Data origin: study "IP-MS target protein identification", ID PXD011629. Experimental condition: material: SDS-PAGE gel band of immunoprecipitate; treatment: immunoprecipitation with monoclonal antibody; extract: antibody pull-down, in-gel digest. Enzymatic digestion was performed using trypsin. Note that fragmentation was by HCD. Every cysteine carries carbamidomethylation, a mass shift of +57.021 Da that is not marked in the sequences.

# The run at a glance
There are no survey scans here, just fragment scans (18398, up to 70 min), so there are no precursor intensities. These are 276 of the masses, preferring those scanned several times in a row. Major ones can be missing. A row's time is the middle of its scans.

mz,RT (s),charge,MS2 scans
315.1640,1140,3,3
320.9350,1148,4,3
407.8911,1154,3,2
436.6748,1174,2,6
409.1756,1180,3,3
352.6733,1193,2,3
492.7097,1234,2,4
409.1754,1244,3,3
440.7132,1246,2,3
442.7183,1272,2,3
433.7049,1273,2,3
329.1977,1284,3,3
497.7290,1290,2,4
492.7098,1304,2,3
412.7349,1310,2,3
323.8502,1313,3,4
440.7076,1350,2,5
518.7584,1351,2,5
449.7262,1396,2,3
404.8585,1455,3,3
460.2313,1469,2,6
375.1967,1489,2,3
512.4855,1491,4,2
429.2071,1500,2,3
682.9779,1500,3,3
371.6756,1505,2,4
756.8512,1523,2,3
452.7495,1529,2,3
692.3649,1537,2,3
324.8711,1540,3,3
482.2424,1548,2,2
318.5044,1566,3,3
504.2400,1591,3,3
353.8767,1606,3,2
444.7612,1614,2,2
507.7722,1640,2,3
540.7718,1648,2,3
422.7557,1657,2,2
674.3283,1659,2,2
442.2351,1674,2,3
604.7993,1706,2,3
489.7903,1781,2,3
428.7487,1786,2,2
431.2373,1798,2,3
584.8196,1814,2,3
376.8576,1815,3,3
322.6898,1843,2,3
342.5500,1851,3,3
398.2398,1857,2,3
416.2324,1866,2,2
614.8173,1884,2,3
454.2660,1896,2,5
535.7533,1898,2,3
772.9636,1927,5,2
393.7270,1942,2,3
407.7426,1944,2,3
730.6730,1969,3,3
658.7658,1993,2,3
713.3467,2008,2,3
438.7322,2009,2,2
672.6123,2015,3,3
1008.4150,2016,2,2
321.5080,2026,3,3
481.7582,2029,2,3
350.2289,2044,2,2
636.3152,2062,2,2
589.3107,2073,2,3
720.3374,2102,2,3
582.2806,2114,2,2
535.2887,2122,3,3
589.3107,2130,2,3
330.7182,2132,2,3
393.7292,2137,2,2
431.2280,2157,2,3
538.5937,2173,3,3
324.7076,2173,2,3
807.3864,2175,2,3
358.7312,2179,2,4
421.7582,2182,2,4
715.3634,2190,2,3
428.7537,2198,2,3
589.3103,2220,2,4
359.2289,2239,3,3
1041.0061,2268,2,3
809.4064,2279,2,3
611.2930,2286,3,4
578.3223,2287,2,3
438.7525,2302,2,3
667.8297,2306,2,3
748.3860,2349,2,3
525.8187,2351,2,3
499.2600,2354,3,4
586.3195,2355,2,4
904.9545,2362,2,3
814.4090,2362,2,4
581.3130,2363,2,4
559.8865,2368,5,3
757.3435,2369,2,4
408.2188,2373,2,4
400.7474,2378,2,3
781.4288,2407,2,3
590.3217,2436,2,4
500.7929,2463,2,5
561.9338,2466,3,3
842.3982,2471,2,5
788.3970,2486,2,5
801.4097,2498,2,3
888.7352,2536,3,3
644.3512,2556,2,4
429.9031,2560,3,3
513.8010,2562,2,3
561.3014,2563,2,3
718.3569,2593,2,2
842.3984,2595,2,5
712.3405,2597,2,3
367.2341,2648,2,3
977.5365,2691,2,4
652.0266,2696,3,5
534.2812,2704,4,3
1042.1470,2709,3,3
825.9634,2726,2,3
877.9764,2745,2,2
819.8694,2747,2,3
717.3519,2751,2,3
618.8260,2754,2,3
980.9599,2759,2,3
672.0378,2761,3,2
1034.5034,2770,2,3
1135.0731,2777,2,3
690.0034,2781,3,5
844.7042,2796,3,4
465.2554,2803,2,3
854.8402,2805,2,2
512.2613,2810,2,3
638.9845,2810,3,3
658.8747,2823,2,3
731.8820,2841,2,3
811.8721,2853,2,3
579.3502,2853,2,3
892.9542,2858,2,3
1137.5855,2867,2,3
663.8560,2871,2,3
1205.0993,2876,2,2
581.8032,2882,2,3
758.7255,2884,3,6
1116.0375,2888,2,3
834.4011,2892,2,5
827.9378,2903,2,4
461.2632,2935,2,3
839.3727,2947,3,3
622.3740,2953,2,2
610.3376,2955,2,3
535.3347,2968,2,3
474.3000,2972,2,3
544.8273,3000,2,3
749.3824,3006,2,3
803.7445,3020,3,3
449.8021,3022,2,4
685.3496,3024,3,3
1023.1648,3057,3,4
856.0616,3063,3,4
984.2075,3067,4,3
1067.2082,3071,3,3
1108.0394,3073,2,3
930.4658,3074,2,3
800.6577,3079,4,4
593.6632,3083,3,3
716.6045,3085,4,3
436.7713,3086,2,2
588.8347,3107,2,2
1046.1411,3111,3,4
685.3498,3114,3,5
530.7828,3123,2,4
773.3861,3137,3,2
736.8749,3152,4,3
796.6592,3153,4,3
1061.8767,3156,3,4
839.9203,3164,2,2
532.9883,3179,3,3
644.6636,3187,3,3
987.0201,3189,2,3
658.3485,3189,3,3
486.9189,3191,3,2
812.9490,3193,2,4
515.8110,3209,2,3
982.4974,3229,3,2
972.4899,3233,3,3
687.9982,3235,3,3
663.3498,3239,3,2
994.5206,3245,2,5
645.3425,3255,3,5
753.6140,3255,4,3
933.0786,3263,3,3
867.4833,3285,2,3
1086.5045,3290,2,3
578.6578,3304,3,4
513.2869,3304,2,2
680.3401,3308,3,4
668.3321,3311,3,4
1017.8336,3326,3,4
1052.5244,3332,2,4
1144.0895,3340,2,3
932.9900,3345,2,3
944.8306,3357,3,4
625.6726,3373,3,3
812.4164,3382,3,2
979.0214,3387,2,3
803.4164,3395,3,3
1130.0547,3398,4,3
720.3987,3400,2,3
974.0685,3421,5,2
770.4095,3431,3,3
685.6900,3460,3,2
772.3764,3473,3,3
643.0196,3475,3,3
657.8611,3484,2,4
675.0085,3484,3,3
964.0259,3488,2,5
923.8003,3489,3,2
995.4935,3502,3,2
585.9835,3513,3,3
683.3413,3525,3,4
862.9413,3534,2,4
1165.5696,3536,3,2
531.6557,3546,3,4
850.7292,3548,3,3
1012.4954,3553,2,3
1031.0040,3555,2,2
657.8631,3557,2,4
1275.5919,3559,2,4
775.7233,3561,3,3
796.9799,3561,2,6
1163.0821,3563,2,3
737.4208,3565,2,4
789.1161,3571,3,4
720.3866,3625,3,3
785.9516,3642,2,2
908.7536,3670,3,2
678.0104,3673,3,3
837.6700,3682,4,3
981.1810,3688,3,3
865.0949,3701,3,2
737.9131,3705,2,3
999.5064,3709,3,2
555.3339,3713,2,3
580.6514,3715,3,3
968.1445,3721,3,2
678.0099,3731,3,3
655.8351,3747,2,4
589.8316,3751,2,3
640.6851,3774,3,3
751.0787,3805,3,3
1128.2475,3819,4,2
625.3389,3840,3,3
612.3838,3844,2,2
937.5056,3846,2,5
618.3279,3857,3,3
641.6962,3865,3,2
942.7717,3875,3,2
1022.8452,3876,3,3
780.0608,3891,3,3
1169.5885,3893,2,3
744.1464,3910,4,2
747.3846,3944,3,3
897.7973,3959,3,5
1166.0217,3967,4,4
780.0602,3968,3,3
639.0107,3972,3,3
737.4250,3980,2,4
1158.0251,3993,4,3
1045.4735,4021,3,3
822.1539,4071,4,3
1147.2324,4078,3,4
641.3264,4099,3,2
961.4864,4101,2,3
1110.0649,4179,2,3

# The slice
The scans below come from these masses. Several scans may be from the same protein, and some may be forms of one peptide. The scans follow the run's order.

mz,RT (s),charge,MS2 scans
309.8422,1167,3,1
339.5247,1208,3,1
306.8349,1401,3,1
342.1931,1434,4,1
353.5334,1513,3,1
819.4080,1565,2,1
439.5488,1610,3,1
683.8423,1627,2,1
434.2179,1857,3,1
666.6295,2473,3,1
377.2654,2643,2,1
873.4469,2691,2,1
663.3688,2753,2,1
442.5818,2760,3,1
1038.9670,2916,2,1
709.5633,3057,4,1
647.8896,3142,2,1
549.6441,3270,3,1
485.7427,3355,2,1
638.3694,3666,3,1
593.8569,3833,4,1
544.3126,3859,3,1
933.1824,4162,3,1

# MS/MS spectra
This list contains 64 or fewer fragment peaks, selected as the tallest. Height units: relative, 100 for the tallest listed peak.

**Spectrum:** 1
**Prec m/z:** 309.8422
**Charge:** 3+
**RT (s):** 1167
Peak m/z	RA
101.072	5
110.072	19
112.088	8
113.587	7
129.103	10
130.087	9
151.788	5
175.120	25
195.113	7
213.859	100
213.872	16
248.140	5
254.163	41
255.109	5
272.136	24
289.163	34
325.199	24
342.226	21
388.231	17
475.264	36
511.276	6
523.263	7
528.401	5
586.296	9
Annotated peaks:
175.120,y1
289.163,y2
388.231,y3
475.264,y4
254.163,b2
325.199,b3
272.136,y2-NH3
586.296,y5-NH3
523.263,b5-NH3
101.072,immonium Q
112.088,immonium R-NH3
Interpretation: RPAQSVNR
Match confidence: very strong
Source protein: THO complex subunit 4 (ALYREF, Q86V81, Homo sapiens)

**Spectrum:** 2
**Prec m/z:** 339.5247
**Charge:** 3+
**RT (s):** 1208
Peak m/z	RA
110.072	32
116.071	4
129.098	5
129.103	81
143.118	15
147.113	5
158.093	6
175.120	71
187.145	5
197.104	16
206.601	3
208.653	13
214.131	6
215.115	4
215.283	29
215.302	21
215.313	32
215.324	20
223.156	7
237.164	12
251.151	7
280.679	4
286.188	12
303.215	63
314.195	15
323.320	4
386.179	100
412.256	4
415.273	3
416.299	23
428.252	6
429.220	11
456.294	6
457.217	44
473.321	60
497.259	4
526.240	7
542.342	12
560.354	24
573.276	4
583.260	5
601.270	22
Annotated peaks:
175.120,y1
303.215,y2
416.299,y3
208.653,y3++
473.321,y4
237.164,y4++
560.354,y5
280.679,y5++
214.131,b2
386.179,b4
457.217,b5
601.270,b7
158.093,y1-NH3
286.188,y2-NH3
456.294,y4-NH3
542.342,y5-H2O
197.104,b2-NH3
526.240,b6-H2O
583.260,b7-H2O
429.220,a5
573.276,a7
Interpretation: GRGDASGLKR
Match confidence: very strong
Source protein: Mitochondrial import receptor subunit TOM70 (TOMM70, O94826, Homo sapiens)

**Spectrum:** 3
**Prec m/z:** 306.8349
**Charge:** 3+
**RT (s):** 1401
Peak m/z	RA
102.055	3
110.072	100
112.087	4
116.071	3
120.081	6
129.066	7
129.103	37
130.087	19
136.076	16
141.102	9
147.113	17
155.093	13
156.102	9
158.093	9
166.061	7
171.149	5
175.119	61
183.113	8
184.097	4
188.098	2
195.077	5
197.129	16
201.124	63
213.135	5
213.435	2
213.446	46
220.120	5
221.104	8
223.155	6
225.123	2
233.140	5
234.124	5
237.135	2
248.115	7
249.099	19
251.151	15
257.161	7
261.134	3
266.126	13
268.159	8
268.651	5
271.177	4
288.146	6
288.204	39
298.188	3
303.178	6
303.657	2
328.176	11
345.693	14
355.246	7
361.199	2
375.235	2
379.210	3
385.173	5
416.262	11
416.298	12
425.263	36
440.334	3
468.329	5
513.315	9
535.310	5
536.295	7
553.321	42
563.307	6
Annotated peaks:
175.119,y1
288.204,y2
425.263,y3
213.135,y3++
553.321,y4
345.693,y5++
158.093,y1-NH3
271.177,y2-NH3
535.310,y4-H2O
536.295,y4-NH3
268.651,y4-NH3++
201.124,a2
223.155,internal-LH-CO
251.151,internal-LH
266.126,internal-HQ
379.210,internal-LHQ
110.072,immonium H
112.087,immonium R-NH3
Interpretation: DLHQHLR
Match confidence: very strong
Source protein: Vacuolar ATPase assembly protein VMA12 (VMA12, Q8N511, Homo sapiens)

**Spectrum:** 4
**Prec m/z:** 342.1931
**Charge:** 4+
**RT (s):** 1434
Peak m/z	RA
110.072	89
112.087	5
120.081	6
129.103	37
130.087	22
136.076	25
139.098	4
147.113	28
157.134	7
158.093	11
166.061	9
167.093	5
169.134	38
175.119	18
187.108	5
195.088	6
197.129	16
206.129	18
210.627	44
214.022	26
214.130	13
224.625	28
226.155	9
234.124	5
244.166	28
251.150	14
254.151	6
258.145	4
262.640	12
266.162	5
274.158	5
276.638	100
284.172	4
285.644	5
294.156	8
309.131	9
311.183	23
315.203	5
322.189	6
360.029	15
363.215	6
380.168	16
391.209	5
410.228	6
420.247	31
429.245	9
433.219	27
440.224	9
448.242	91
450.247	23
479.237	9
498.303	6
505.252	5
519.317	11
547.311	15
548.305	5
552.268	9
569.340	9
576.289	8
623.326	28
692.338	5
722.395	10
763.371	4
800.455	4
Annotated peaks:
147.113,y1
244.166,y2
315.203,y3
429.245,y4
623.326,y6
722.395,y7
410.228,y8++
214.130,b2
311.183,b3
448.242,b4
224.625,b4++
547.311,b5
274.158,b5++
800.455,b8
129.103,y1-H2O
130.087,y1-NH3
226.155,y2-H2O
294.156,b3-NH3
363.215,b7-H2O++
420.247,a4
519.317,a5
254.151,internal-PVG
309.131,internal-GHN
380.168,internal-GHNA
391.209,internal-GPHV
505.252,internal-PVGHN
576.289,internal-PVGHNA
110.072,immonium H
112.087,immonium R-NH3
Interpretation: RGPHVPVGHNAPK
Match confidence: very strong
Source protein: Protein C1orf43 (C1orf43, Q9BWL3, Homo sapiens)

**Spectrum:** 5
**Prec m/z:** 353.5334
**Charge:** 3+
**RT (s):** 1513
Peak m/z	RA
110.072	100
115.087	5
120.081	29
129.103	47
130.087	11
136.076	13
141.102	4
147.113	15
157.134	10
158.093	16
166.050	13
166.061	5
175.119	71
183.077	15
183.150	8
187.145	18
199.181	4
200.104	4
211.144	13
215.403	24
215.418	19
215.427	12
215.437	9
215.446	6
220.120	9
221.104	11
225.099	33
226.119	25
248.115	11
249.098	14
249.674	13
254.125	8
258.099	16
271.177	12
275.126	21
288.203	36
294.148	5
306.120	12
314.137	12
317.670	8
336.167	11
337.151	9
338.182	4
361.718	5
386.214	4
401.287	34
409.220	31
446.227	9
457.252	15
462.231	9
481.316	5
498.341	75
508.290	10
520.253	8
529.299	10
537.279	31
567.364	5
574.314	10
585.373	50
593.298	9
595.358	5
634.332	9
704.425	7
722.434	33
Annotated peaks:
175.119,y1
288.203,y2
401.287,y3
498.341,y4
249.674,y4++
585.373,y5
722.434,y6
361.718,y6++
200.104,b2
158.093,y1-NH3
271.177,y2-NH3
481.316,y4-NH3
567.364,y5-H2O
704.425,y6-H2O
183.077,b2-NH3
183.150,internal-PL-CO
211.144,internal-PL
225.099,internal-HS
275.126,internal-HH
110.072,immonium H
Interpretation: AQHHSPLLR
Match confidence: very strong
Source protein: Peroxisome assembly protein 12 (PEX12, O00623, Homo sapiens)

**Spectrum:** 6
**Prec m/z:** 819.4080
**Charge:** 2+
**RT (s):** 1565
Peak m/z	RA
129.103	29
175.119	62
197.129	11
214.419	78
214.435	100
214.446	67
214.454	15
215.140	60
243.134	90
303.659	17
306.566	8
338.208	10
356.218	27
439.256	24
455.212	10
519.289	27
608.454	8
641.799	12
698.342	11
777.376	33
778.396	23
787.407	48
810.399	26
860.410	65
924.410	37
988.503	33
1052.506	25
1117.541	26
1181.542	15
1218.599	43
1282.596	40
Annotated peaks:
175.119,y1
519.289,y4
777.376,y6
924.410,y7
1052.506,y8
1181.542,y9
1282.596,y10
641.799,y10++
698.342,y11++
243.134,b2
356.218,b3
860.410,y7-CH4SO
988.503,y8-CH4SO
1218.599,y10-CH4SO
338.208,b3-H2O
439.256,b4-H2O
215.140,a2
787.407,prec-CH4SO++
810.399,prec-H2O++
Interpretation: ELITEKM[+15.9949]EETKDR
Match confidence: very strong
Source protein: Protein FAM210A (FAM210A, Q96ND0, Homo sapiens)

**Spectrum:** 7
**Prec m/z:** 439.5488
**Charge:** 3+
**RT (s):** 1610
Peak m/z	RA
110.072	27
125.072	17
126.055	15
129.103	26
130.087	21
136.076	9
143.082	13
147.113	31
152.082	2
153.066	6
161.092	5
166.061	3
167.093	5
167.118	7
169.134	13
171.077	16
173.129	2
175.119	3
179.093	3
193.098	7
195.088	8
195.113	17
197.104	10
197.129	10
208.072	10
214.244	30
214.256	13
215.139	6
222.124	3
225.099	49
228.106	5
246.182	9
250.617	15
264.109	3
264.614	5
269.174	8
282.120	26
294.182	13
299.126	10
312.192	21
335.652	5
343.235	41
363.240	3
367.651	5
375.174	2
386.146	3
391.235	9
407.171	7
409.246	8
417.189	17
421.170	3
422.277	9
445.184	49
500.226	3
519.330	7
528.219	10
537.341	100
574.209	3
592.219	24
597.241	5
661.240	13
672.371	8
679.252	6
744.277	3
Annotated peaks:
147.113,y1
246.182,y2
343.235,y3
537.341,y5
269.174,y5++
225.099,b2
282.120,b3
445.184,b4
592.219,b5
679.252,b6
129.103,y1-H2O
130.087,y1-NH3
422.277,y4-H2O
264.109,b3-H2O
528.219,b5-CH4SO
574.209,b5-H2O
661.240,b6-H2O
197.104,a2
417.189,a4
167.093,internal-HG-CO
167.118,internal-PP-CO
169.134,internal-PV-CO
195.088,internal-HG
195.113,internal-PP
197.129,internal-PV
294.182,internal-PPV
391.235,internal-PPPV
110.072,immonium H
136.076,immonium Y
Interpretation: SHGYM[+15.9949]STPPPVK
Match confidence: very strong
Source protein: Protein FAM210A (FAM210A, Q96ND0, Homo sapiens)

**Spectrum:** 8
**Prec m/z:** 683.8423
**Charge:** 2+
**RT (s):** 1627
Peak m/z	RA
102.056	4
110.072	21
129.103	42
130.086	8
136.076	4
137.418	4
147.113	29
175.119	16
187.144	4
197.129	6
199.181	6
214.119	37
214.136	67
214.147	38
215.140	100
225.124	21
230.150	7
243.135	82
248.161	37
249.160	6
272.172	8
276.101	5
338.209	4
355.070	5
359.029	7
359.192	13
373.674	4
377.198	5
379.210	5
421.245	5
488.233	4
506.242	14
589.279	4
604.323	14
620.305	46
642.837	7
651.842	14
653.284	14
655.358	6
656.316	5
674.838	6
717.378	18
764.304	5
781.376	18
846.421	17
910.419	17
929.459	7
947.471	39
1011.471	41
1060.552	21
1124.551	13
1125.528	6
Relative to scan 6, this peptide measures about 271.13 Da lighter. Shared peaks include scan 6's b2. Moved by the same mass: that scan's y4 to 248.161 (y2 here), y6 to 506.242 (y4 here), y7 to 653.284 (y5 here), y8 to 781.376 (y6 here), y9 to 910.419 (y7 here).
Annotated peaks:
147.113,y1
248.161,y2
506.242,y4
653.284,y5
781.376,y6
910.419,y7
1011.471,y8
1124.551,y9
243.135,b2
129.103,y1-H2O
130.086,y1-NH3
230.150,y2-H2O
359.192,y3-H2O
488.233,y4-H2O
717.378,y6-CH4SO
846.421,y7-CH4SO
947.471,y8-CH4SO
1060.552,y9-CH4SO
225.124,b2-H2O
338.209,b3-H2O
102.056,a1
215.140,a2
651.842,prec-CH4SO++
674.838,prec-H2O++
Interpretation: ELITEKM[+15.9949]EETK
Match confidence: very strong
Source protein: Protein FAM210A (FAM210A, Q96ND0, Homo sapiens) (or a close relative)

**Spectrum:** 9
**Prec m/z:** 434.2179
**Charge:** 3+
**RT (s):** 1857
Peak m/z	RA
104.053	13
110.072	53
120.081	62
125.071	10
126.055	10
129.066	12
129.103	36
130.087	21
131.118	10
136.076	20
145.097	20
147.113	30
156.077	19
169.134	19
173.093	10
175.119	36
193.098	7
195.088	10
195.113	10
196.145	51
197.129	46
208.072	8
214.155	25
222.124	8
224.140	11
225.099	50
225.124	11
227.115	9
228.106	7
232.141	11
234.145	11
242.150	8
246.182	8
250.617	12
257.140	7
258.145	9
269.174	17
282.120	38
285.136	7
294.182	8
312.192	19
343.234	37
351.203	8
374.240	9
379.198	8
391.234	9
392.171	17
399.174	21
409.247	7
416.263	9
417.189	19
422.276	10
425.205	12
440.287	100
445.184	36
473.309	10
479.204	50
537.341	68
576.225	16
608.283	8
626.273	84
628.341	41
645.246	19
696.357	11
Relative to scan 7, the neutral mass is about 15.99 Da lighter. Recurring here: scan 7's b2, b3, b4, y1, y2, y3, y5 and y5++. Moved by the same mass: that scan's b5 to 576.225.
Annotated peaks:
147.113,y1
246.182,y2
343.234,y3
440.287,y4
537.341,y5
269.174,y5++
225.099,b2
282.120,b3
445.184,b4
576.225,b5
129.103,y1-H2O
130.087,y1-NH3
422.276,y4-H2O
645.246,b6-H2O
417.189,a4
294.182,internal-PPV
391.234,internal-PPPV
104.053,immonium M
110.072,immonium H
136.076,immonium Y
Interpretation: SHGYMSTPPPVK
Match confidence: very strong
Source protein: Protein FAM210A (FAM210A, Q96ND0, Homo sapiens)

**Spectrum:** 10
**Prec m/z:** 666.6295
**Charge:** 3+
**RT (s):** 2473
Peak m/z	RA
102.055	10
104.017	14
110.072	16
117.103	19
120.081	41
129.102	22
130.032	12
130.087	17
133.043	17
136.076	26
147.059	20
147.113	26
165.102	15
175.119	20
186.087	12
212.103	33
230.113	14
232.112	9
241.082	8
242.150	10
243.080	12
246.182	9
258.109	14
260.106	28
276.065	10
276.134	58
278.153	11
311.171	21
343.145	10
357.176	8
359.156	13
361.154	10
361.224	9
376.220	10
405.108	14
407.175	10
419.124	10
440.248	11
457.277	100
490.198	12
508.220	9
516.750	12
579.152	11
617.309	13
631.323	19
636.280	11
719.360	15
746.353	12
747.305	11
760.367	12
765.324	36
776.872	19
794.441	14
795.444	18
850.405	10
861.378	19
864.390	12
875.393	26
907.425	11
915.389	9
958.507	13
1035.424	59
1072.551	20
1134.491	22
Annotated peaks:
147.113,y1
631.323,y5
760.367,y6
875.393,y7
1035.424,y8
1134.491,y9
276.134,b2
407.175,b3
508.220,b4
636.280,b5
765.324,b6
864.390,b7
129.102,y1-H2O
130.087,y1-NH3
343.145,internal-QMT-H2O
357.176,internal-QEV
359.156,internal-TQE
361.154,internal-QMT
405.108,internal-CDE
490.198,internal-MTQE
102.055,immonium E
120.081,immonium F
133.043,immonium C(cam)
Interpretation: FQMTQEVVCDECPNIK
Match confidence: very strong
Source protein: DnaJ homolog subfamily B member 11 (dnajb11, Q6NYZ0, Danio rerio)

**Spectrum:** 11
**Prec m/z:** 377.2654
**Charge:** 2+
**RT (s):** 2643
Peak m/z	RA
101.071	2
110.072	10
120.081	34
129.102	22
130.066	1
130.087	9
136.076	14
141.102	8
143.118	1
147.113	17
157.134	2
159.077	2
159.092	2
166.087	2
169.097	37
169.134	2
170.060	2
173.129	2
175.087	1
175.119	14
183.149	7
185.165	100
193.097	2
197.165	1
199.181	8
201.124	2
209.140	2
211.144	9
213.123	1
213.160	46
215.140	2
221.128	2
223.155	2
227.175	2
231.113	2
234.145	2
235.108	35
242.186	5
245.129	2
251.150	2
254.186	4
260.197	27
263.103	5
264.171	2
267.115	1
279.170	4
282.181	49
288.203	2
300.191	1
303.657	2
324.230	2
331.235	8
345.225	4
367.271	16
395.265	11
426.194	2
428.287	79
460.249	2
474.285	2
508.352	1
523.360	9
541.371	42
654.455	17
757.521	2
Annotated peaks:
147.113,y1
260.197,y2
331.235,y3
428.287,y4
541.371,y5
654.455,y6
213.160,b2
129.102,y1-H2O
130.087,y1-NH3
242.186,y2-H2O
185.165,a2
141.102,internal-PA-CO
169.097,internal-PA
183.149,internal-IP-CO
199.181,internal-LI-CO
211.144,internal-IP
227.175,internal-LI
282.181,internal-IPA
324.230,internal-LIP
395.265,internal-LIPA
Interpretation: VLIPALK
Match confidence: moderate
Runners-up: VLLPAIK (very weak)
The I/L forms fit the peaks equally well.
Source protein: 2-oxoglutarate dehydrogenase complex component E1 (OGDH, Q02218, Homo sapiens) (or a close relative)

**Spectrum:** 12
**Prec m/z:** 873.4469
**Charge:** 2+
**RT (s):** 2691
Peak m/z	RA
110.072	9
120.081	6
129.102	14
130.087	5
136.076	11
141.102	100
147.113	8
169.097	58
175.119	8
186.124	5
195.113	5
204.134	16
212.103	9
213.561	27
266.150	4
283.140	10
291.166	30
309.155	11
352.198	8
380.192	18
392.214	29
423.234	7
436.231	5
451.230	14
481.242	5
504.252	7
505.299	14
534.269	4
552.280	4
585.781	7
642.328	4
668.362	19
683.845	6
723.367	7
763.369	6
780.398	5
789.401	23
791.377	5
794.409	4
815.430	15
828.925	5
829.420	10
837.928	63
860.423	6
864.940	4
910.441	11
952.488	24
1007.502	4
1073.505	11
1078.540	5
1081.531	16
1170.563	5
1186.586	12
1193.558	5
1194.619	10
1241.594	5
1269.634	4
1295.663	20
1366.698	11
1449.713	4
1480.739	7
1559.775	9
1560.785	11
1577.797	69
Annotated peaks:
147.113,y1
204.134,y2
291.166,y3
392.214,y4
505.299,y5
668.362,y6
815.430,y7
952.488,y8
1081.531,y9
1194.619,y10
1295.663,y11
1366.698,y12
1480.739,y13
1577.797,y14
789.401,y14++
837.928,y15++
169.097,b2
266.150,b3
380.192,b4
451.230,b5
552.280,b6
794.409,b8
1078.540,b10
1241.594,b11
129.102,y1-H2O
130.087,y1-NH3
186.124,y2-H2O
1559.775,y14-H2O
780.398,y14-H2O++
828.925,y15-H2O++
829.420,y15-NH3++
534.269,b6-H2O
763.369,b14-NH3++
141.102,a2
352.198,a4
423.234,a5
864.940,prec-NH3++
195.113,internal-PP
212.103,internal-PN
283.140,internal-PNA
309.155,internal-PPN
481.242,internal-TLEH
110.072,immonium H
120.081,immonium F
136.076,immonium Y
1560.785,y14-H2O isotope
Interpretation: APPNATLEHFYLTSGK
Match confidence: very strong
Source protein: Ceramide synthase 2 (CERS2, Q96G23, Homo sapiens)

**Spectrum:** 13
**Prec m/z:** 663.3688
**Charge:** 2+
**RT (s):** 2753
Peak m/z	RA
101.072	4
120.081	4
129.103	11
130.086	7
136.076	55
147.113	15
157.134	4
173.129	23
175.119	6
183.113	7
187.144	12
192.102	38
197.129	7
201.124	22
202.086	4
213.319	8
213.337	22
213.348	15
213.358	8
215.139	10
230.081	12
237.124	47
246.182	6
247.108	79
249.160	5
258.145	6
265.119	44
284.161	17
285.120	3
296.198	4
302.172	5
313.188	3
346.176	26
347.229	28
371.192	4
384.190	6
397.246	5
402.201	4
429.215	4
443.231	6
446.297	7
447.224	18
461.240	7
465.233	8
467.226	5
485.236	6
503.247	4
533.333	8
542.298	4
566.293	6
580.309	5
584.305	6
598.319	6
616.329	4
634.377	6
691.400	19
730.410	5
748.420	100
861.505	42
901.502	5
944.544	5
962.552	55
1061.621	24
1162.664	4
Annotated peaks:
147.113,y1
246.182,y2
347.229,y3
446.297,y4
533.333,y5
634.377,y6
691.400,y7
748.420,y8
861.505,y9
962.552,y10
1061.621,y11
1162.664,y12
265.119,b2
465.233,b4
129.103,y1-H2O
130.086,y1-NH3
730.410,y8-H2O
944.544,y10-H2O
247.108,b2-H2O
346.176,b3-H2O
447.224,b4-H2O
237.124,a2
173.129,internal-TV-CO
183.113,internal-TV-H2O
187.144,internal-TL-CO
197.129,internal-TL-H2O
201.124,internal-TV
215.139,internal-TL
284.161,internal-TVT-H2O
302.172,internal-TVT
136.076,immonium Y
Interpretation: YTVTLGGTSVTVK
Match confidence: very strong
Source protein: Protein FAM210A (FAM210A, Q96ND0, Homo sapiens)

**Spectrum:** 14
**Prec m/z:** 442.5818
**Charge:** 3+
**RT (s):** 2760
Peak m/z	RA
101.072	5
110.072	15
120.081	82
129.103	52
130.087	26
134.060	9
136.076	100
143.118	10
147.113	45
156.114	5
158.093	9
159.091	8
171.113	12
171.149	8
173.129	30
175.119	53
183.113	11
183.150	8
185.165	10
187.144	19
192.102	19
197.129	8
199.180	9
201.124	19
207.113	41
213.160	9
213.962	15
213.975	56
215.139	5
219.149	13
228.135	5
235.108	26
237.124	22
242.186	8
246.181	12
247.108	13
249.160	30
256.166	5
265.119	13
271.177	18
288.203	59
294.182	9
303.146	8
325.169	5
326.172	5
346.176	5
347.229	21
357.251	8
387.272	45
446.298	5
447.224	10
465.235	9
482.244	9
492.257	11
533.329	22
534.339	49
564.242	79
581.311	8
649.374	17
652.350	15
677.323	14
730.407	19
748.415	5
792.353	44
Same neutral mass as scan 13, at another charge and at about the same time. Recurring here: that scan's b2, b4, y1, y2, y3, y4, y5 and y8.
Annotated peaks:
147.113,y1
246.181,y2
347.229,y3
446.298,y4
533.329,y5
748.415,y8
265.119,b2
465.235,b4
129.103,y1-H2O
130.087,y1-NH3
215.139,y4-NH3++
730.407,y8-H2O
247.108,b2-H2O
346.176,b3-H2O
447.224,b4-H2O
237.124,a2
228.135,internal-LGG
136.076,immonium Y
Interpretation: YTVTLGGTSVTVK
Match confidence: very strong
Source protein: Protein FAM210A (FAM210A, Q96ND0, Homo sapiens)

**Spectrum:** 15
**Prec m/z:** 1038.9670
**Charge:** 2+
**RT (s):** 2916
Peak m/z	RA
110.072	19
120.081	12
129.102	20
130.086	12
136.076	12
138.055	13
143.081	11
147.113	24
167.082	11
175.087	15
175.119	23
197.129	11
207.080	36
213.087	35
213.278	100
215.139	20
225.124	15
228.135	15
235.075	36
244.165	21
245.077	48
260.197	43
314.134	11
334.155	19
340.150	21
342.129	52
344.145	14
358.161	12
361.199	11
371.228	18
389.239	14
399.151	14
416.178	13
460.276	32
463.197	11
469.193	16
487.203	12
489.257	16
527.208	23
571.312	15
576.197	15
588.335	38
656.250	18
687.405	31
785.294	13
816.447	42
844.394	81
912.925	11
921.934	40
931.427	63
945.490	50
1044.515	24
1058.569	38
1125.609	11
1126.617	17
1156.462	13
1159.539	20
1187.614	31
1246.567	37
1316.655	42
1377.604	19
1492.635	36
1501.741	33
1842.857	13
Annotated peaks:
147.113,y1
260.197,y2
389.239,y3
460.276,y4
588.335,y5
687.405,y6
816.447,y7
945.490,y8
1058.569,y9
1187.614,y10
1316.655,y11
1501.741,y13
1842.857,y16
921.934,y16++
235.075,b2
576.197,b5
129.102,y1-H2O
130.086,y1-NH3
371.228,y3-H2O
571.312,y5-NH3
912.925,y16-H2O++
207.080,a2
340.150,internal-EEV-H2O
342.129,internal-PDE
358.161,internal-EEV
399.151,internal-PDEG
527.208,internal-PDEGQ
656.250,internal-PDEGQE
Interpretation: M[+15.9949]SPDEGQEELEEVQAELK
Match confidence: very strong
Source protein: Putative divalent cation/proton antiporter TMEM165 (TMEM165, Q9HC07, Homo sapiens)

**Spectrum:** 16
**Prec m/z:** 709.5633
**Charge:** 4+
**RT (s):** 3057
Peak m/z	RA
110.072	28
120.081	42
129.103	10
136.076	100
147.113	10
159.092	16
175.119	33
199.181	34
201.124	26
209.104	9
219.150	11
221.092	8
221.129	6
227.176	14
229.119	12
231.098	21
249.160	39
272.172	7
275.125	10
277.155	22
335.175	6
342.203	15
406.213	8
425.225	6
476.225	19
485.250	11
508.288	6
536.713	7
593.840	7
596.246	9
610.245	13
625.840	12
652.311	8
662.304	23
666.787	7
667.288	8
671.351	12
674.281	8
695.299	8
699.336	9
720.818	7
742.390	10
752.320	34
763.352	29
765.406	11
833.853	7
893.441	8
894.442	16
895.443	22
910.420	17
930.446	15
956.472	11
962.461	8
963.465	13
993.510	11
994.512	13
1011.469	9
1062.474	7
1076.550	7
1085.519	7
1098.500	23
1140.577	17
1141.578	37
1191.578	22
Annotated peaks:
175.119,y1
476.225,y3
662.304,y4
763.352,y5
910.420,y6
1011.469,y7
1098.500,y8
275.125,b2
674.281,b5
536.713,b8++
610.245,b9++
666.787,b10++
695.299,b11++
752.320,b12++
833.853,b13++
110.072,immonium H
120.081,immonium F
136.076,immonium Y
159.092,immonium W
667.288,b10++ isotope
Interpretation: HHDFHHM[+15.9949]NFIGNYASTFTWWDR
Match confidence: very strong
Source protein: Methylsterol monooxygenase 1 (MSMO1, Q15800, Homo sapiens)

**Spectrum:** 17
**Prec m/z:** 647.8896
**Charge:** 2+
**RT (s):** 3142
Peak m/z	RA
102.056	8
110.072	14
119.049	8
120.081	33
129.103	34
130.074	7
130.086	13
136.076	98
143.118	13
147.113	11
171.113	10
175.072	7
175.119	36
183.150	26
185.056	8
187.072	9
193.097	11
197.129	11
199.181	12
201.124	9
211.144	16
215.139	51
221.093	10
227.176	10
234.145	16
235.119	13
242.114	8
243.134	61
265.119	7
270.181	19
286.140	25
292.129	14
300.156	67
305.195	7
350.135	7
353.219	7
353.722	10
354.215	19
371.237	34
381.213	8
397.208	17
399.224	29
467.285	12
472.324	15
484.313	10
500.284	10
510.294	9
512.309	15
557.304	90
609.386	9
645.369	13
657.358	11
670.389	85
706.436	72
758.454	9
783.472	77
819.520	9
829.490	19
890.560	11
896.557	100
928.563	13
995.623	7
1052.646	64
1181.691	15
Annotated peaks:
175.119,y1
371.237,y3
500.284,y4
557.304,y5
670.389,y6
783.472,y7
896.557,y8
995.623,y9
1052.646,y10
1181.691,y11
243.134,b2
300.156,b3
399.224,b4
512.309,b5
354.215,y3-NH3
381.213,b4-H2O
215.139,a2
484.313,a5
143.118,internal-LG-CO
171.113,internal-LG
187.072,internal-EG
197.129,internal-PV
199.181,internal-LL-CO
227.176,internal-LL
270.181,internal-GVL
286.140,internal-EGV
397.208,internal-LGEP
102.056,immonium E
Interpretation: IEGVLLLGEPVR
Match confidence: very strong
Source protein: Haloacid dehalogenase-like hydrolase domain-containing 5 (HDHD5, Q9BXW7, Homo sapiens)

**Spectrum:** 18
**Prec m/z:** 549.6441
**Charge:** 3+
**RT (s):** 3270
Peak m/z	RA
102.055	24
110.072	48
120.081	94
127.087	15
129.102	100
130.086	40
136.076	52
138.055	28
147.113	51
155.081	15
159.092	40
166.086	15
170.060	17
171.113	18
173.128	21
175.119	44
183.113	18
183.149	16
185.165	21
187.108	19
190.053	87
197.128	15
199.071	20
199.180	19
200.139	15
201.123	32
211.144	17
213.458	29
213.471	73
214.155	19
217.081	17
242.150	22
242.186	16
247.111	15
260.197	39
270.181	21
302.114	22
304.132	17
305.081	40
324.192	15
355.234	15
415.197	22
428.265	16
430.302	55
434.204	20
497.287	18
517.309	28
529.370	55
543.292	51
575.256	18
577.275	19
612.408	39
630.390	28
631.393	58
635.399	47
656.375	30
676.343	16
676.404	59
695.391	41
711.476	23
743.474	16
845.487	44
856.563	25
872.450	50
Annotated peaks:
147.113,y1
260.197,y2
430.302,y4
529.370,y5
676.404,y6
242.186,b2
428.265,b3
543.292,b4
656.375,b5
872.450,b7
129.102,y1-H2O
130.086,y1-NH3
612.408,y6-CH4SO
711.476,y7-CH4SO
270.181,internal-VGL
304.132,internal-M[+15.9949]VG
415.197,internal-LWD
102.055,immonium E
159.092,immonium W
Interpretation: KLWDISEVM[+15.9949]VGLLK
Match confidence: very strong
Source protein: Retinol dehydrogenase 14 (RDH14, Q9HBH5, Homo sapiens)

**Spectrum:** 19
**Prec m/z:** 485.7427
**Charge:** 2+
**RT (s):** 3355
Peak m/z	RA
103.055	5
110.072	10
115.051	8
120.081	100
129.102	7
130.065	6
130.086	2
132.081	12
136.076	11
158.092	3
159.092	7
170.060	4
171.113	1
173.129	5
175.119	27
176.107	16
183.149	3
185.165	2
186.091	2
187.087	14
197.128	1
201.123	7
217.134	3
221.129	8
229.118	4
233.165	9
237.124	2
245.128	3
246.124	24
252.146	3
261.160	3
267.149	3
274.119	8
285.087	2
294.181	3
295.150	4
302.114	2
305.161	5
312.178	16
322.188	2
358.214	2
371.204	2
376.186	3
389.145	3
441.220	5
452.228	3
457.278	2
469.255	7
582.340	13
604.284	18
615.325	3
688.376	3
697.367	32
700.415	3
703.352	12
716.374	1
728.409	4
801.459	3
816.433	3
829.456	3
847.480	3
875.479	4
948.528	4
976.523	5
Annotated peaks:
175.119,y1
322.188,y2
469.255,y3
582.340,y4
697.367,y5
274.119,b2
389.145,b3
158.092,y1-NH3
305.161,y2-NH3
452.228,y3-NH3
246.124,a2
201.123,internal-DI-CO
229.118,internal-DI
233.165,internal-IF-CO
261.160,internal-IF
302.114,internal-WD
376.186,internal-DIF
120.081,immonium F
159.092,immonium W
Interpretation: SWDIFFR
Match confidence: very strong
Source protein: 2-oxoglutarate dehydrogenase complex component E1 (OGDH, Q02218, Homo sapiens)

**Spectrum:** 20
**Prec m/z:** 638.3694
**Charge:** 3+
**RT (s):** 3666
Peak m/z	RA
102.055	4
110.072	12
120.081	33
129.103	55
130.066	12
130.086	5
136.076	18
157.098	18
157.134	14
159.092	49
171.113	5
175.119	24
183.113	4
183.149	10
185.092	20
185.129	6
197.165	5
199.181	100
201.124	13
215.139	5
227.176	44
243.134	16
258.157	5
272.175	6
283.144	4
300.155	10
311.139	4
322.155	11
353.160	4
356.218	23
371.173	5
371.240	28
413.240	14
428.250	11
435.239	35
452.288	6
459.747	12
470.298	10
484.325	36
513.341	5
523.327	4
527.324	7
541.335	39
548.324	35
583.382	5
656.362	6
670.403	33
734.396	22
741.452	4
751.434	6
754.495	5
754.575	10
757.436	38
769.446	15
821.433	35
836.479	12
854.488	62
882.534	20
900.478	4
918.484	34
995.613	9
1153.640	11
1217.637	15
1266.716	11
Annotated peaks:
175.119,y1
322.155,y2
435.239,y3
548.324,y4
734.396,y5
821.433,y6
918.484,y7
459.747,y7++
1217.637,y10
227.176,b2
356.218,b3
583.382,b5
882.534,b8
995.613,b9
258.157,y2-CH4SO
371.240,y3-CH4SO
484.325,y4-CH4SO
670.403,y5-CH4SO
757.436,y6-CH4SO
854.488,y7-CH4SO
900.478,y7-H2O
1153.640,y10-CH4SO
1266.716,y11-CH4SO
199.181,a2
157.098,internal-PS-CO
171.113,internal-LG
185.092,internal-PS
215.139,internal-LE-CO
243.134,internal-LE
300.155,internal-LGE
353.160,internal-PSW-H2O
371.173,internal-PSW
413.240,internal-LGEL
428.250,internal-KLGE
470.298,internal-LEVK
102.055,immonium E
159.092,immonium W
Interpretation: LLEVKLGELPSWILM[+15.9949]R
Match confidence: very strong
Source protein: ATP synthase F(0) complex subunit f, mitochondrial (ATP5MF, P56134, Homo sapiens)

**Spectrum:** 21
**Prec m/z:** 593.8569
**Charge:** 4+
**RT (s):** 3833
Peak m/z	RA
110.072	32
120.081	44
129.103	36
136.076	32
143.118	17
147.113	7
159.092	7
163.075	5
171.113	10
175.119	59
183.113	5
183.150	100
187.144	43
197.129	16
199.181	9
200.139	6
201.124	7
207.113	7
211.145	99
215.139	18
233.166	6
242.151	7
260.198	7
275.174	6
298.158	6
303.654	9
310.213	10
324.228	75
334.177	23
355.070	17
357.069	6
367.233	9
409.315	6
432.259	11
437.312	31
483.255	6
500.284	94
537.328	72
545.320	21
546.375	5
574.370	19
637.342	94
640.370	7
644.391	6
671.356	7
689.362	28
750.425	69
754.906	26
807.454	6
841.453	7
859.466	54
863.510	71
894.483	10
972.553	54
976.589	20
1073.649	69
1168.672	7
Annotated peaks:
175.119,y1
500.284,y4
637.342,y5
750.425,y6
863.510,y7
432.259,y7++
976.589,y8
1073.649,y9
537.328,y9++
644.391,y11++
689.362,b6
859.466,b8
972.553,b9
483.255,y4-NH3
298.158,b2-NH3
671.356,b6-H2O
841.453,b8-H2O
1168.672,b11-H2O
143.118,internal-LG-CO
171.113,internal-LG
183.150,internal-IP-CO
187.144,internal-LT-CO
197.129,internal-LT-H2O
211.145,internal-IP
215.139,internal-LT
242.151,internal-ALG
324.228,internal-IPI
437.312,internal-IPII
574.370,internal-PIIIH
110.072,immonium H
159.092,immonium W
Interpretation: KWTTTALGLLTIPIIIHPIDR
Match confidence: very strong
Source protein: Mitochondrial fission process protein 1 (MTFP1, Q9UDX5, Homo sapiens)

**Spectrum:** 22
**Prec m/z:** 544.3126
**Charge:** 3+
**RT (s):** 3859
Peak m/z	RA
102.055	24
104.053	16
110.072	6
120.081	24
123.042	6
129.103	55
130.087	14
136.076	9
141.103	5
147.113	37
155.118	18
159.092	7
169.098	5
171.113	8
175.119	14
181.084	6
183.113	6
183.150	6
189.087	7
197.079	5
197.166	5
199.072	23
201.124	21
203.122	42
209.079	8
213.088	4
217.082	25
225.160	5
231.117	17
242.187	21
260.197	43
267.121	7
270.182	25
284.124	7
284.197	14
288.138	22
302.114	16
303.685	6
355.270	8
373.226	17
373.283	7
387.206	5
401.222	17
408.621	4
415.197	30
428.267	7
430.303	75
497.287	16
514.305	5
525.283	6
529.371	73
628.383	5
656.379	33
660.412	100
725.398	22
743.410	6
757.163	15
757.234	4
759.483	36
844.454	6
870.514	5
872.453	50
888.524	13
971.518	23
Against scan 18, the neutral mass is about 15.99 Da lighter. The peaks in common include that scan's b2, b3, b5, b7, y1, y2, y4 and y5. Shifted by that mass: that scan's y6 to 660.412.
Annotated peaks:
147.113,y1
260.197,y2
373.283,y3
430.303,y4
529.371,y5
660.412,y6
759.483,y7
888.524,y8
242.187,b2
428.267,b3
656.379,b5
743.410,b6
872.453,b7
971.518,b8
129.103,y1-H2O
130.087,y1-NH3
355.270,y3-H2O
870.514,y8-H2O
225.160,b2-NH3
525.283,b4-H2O
725.398,b6-H2O
628.383,a5
844.454,a7
171.113,internal-GL
183.113,internal-IS-H2O
189.087,internal-SE-CO
199.072,internal-SE-H2O
201.124,internal-IS
203.122,internal-VM-CO
217.082,internal-SE
231.117,internal-VM
270.182,internal-VGL
284.197,internal-GLL
288.138,internal-MVG
302.114,internal-WD
387.206,internal-VMVG
401.222,internal-MVGL
415.197,internal-LWD
102.055,immonium E
104.053,immonium M
159.092,immonium W
Interpretation: KLWDISEVMVGLLK
Match confidence: very strong
Source protein: Retinol dehydrogenase 14 (RDH14, Q9HBH5, Homo sapiens)

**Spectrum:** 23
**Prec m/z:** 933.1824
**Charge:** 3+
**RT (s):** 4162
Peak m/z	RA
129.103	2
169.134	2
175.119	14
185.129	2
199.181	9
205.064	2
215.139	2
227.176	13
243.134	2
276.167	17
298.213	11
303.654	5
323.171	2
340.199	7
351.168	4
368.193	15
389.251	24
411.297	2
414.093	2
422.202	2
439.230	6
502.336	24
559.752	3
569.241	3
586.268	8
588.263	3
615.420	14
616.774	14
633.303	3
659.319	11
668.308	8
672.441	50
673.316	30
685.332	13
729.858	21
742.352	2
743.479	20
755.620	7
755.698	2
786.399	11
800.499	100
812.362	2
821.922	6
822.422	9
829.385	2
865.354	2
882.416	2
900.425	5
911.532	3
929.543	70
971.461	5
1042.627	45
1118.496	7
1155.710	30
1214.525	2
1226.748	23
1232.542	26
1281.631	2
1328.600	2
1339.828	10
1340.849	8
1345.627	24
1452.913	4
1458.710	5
Annotated peaks:
175.119,y1
276.167,y2
389.251,y3
502.336,y4
615.420,y5
672.441,y6
743.479,y7
800.499,y8
929.543,y9
1042.627,y10
1155.710,y11
1226.748,y12
1339.828,y13
1452.913,y14
368.193,b4
439.230,b5
586.268,b6
685.332,b7
742.352,b8
829.385,b9
900.425,b10
971.461,b11
1118.496,b12
1232.542,b14
1345.627,b15
1458.710,b16
911.532,y9-H2O
351.168,b4-NH3
422.202,b5-NH3
569.241,b6-NH3
668.308,b7-NH3
812.362,b9-NH3
882.416,b10-H2O
1214.525,b14-H2O
1281.631,b15-CH4SO
1328.600,b15-NH3
340.199,a4
185.129,internal-LA
199.181,internal-IL-CO
205.064,internal-M[+15.9949]G
215.139,internal-LT
227.176,internal-IL
243.134,internal-IE
298.213,internal-LLA
411.297,internal-ILLA
Interpretation: NGPVAM[+15.9949]VGSAAM[+15.9949]GGILLALIEGAGILLTR
Match confidence: very strong
Source protein: Mitochondrial import inner membrane translocase subunit Tim17-A (TIMM17A, Q99595, Homo sapiens)

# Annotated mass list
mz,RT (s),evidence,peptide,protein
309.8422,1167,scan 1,RPAQSVNR,ALYREF
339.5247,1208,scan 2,GRGDASGLKR,TOMM70
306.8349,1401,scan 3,DLHQHLR,VMA12
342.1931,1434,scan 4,RGPHVPVGHNAPK,C1orf43
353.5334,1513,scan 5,AQHHSPLLR,PEX12
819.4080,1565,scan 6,ELITEKM[+15.9949]EETKDR,FAM210A
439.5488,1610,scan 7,SHGYM[+15.9949]STPPPVK,FAM210A
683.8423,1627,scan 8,ELITEKM[+15.9949]EETK,FAM210A (or a close relative)
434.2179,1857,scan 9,SHGYMSTPPPVK,FAM210A
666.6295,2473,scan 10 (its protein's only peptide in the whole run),FQMTQEVVCDECPNIK,dnajb11 (rests on one peptide)
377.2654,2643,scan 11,VLIPALK (I or L uncertain),OGDH (or a close relative)
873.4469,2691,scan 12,APPNATLEHFYLTSGK,CERS2
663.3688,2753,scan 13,YTVTLGGTSVTVK,FAM210A
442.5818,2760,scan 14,YTVTLGGTSVTVK,FAM210A
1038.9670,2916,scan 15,M[+15.9949]SPDEGQEELEEVQAELK,TMEM165
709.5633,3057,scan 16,HHDFHHM[+15.9949]NFIGNYASTFTWWDR,MSMO1
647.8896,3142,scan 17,IEGVLLLGEPVR,HDHD5
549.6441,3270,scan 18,KLWDISEVM[+15.9949]VGLLK,RDH14
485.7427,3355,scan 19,SWDIFFR,OGDH
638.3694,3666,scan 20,LLEVKLGELPSWILM[+15.9949]R,ATP5MF
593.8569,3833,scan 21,KWTTTALGLLTIPIIIHPIDR,MTFP1
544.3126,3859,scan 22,KLWDISEVMVGLLK,RDH14
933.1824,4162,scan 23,NGPVAM[+15.9949]VGSAAM[+15.9949]GGILLALIEGAGILLTR,TIMM17A

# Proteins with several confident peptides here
- Scans 6, 7, 8, 9, 13 and 14: 4 peptides of Protein FAM210A (FAM210A, Q96ND0, Homo sapiens). These scans cover residues 202-214, 218-229 and 241-253 of its 272 residues. 1 of the peptides could also come from a close relative.
- Scans 11 and 19: 2 peptides of 2-oxoglutarate dehydrogenase complex component E1 (OGDH, Q02218, Homo sapiens). These scans cover residues 75-81 and 285-291 of its 1023 residues. 1 of the peptides could also come from a close relative.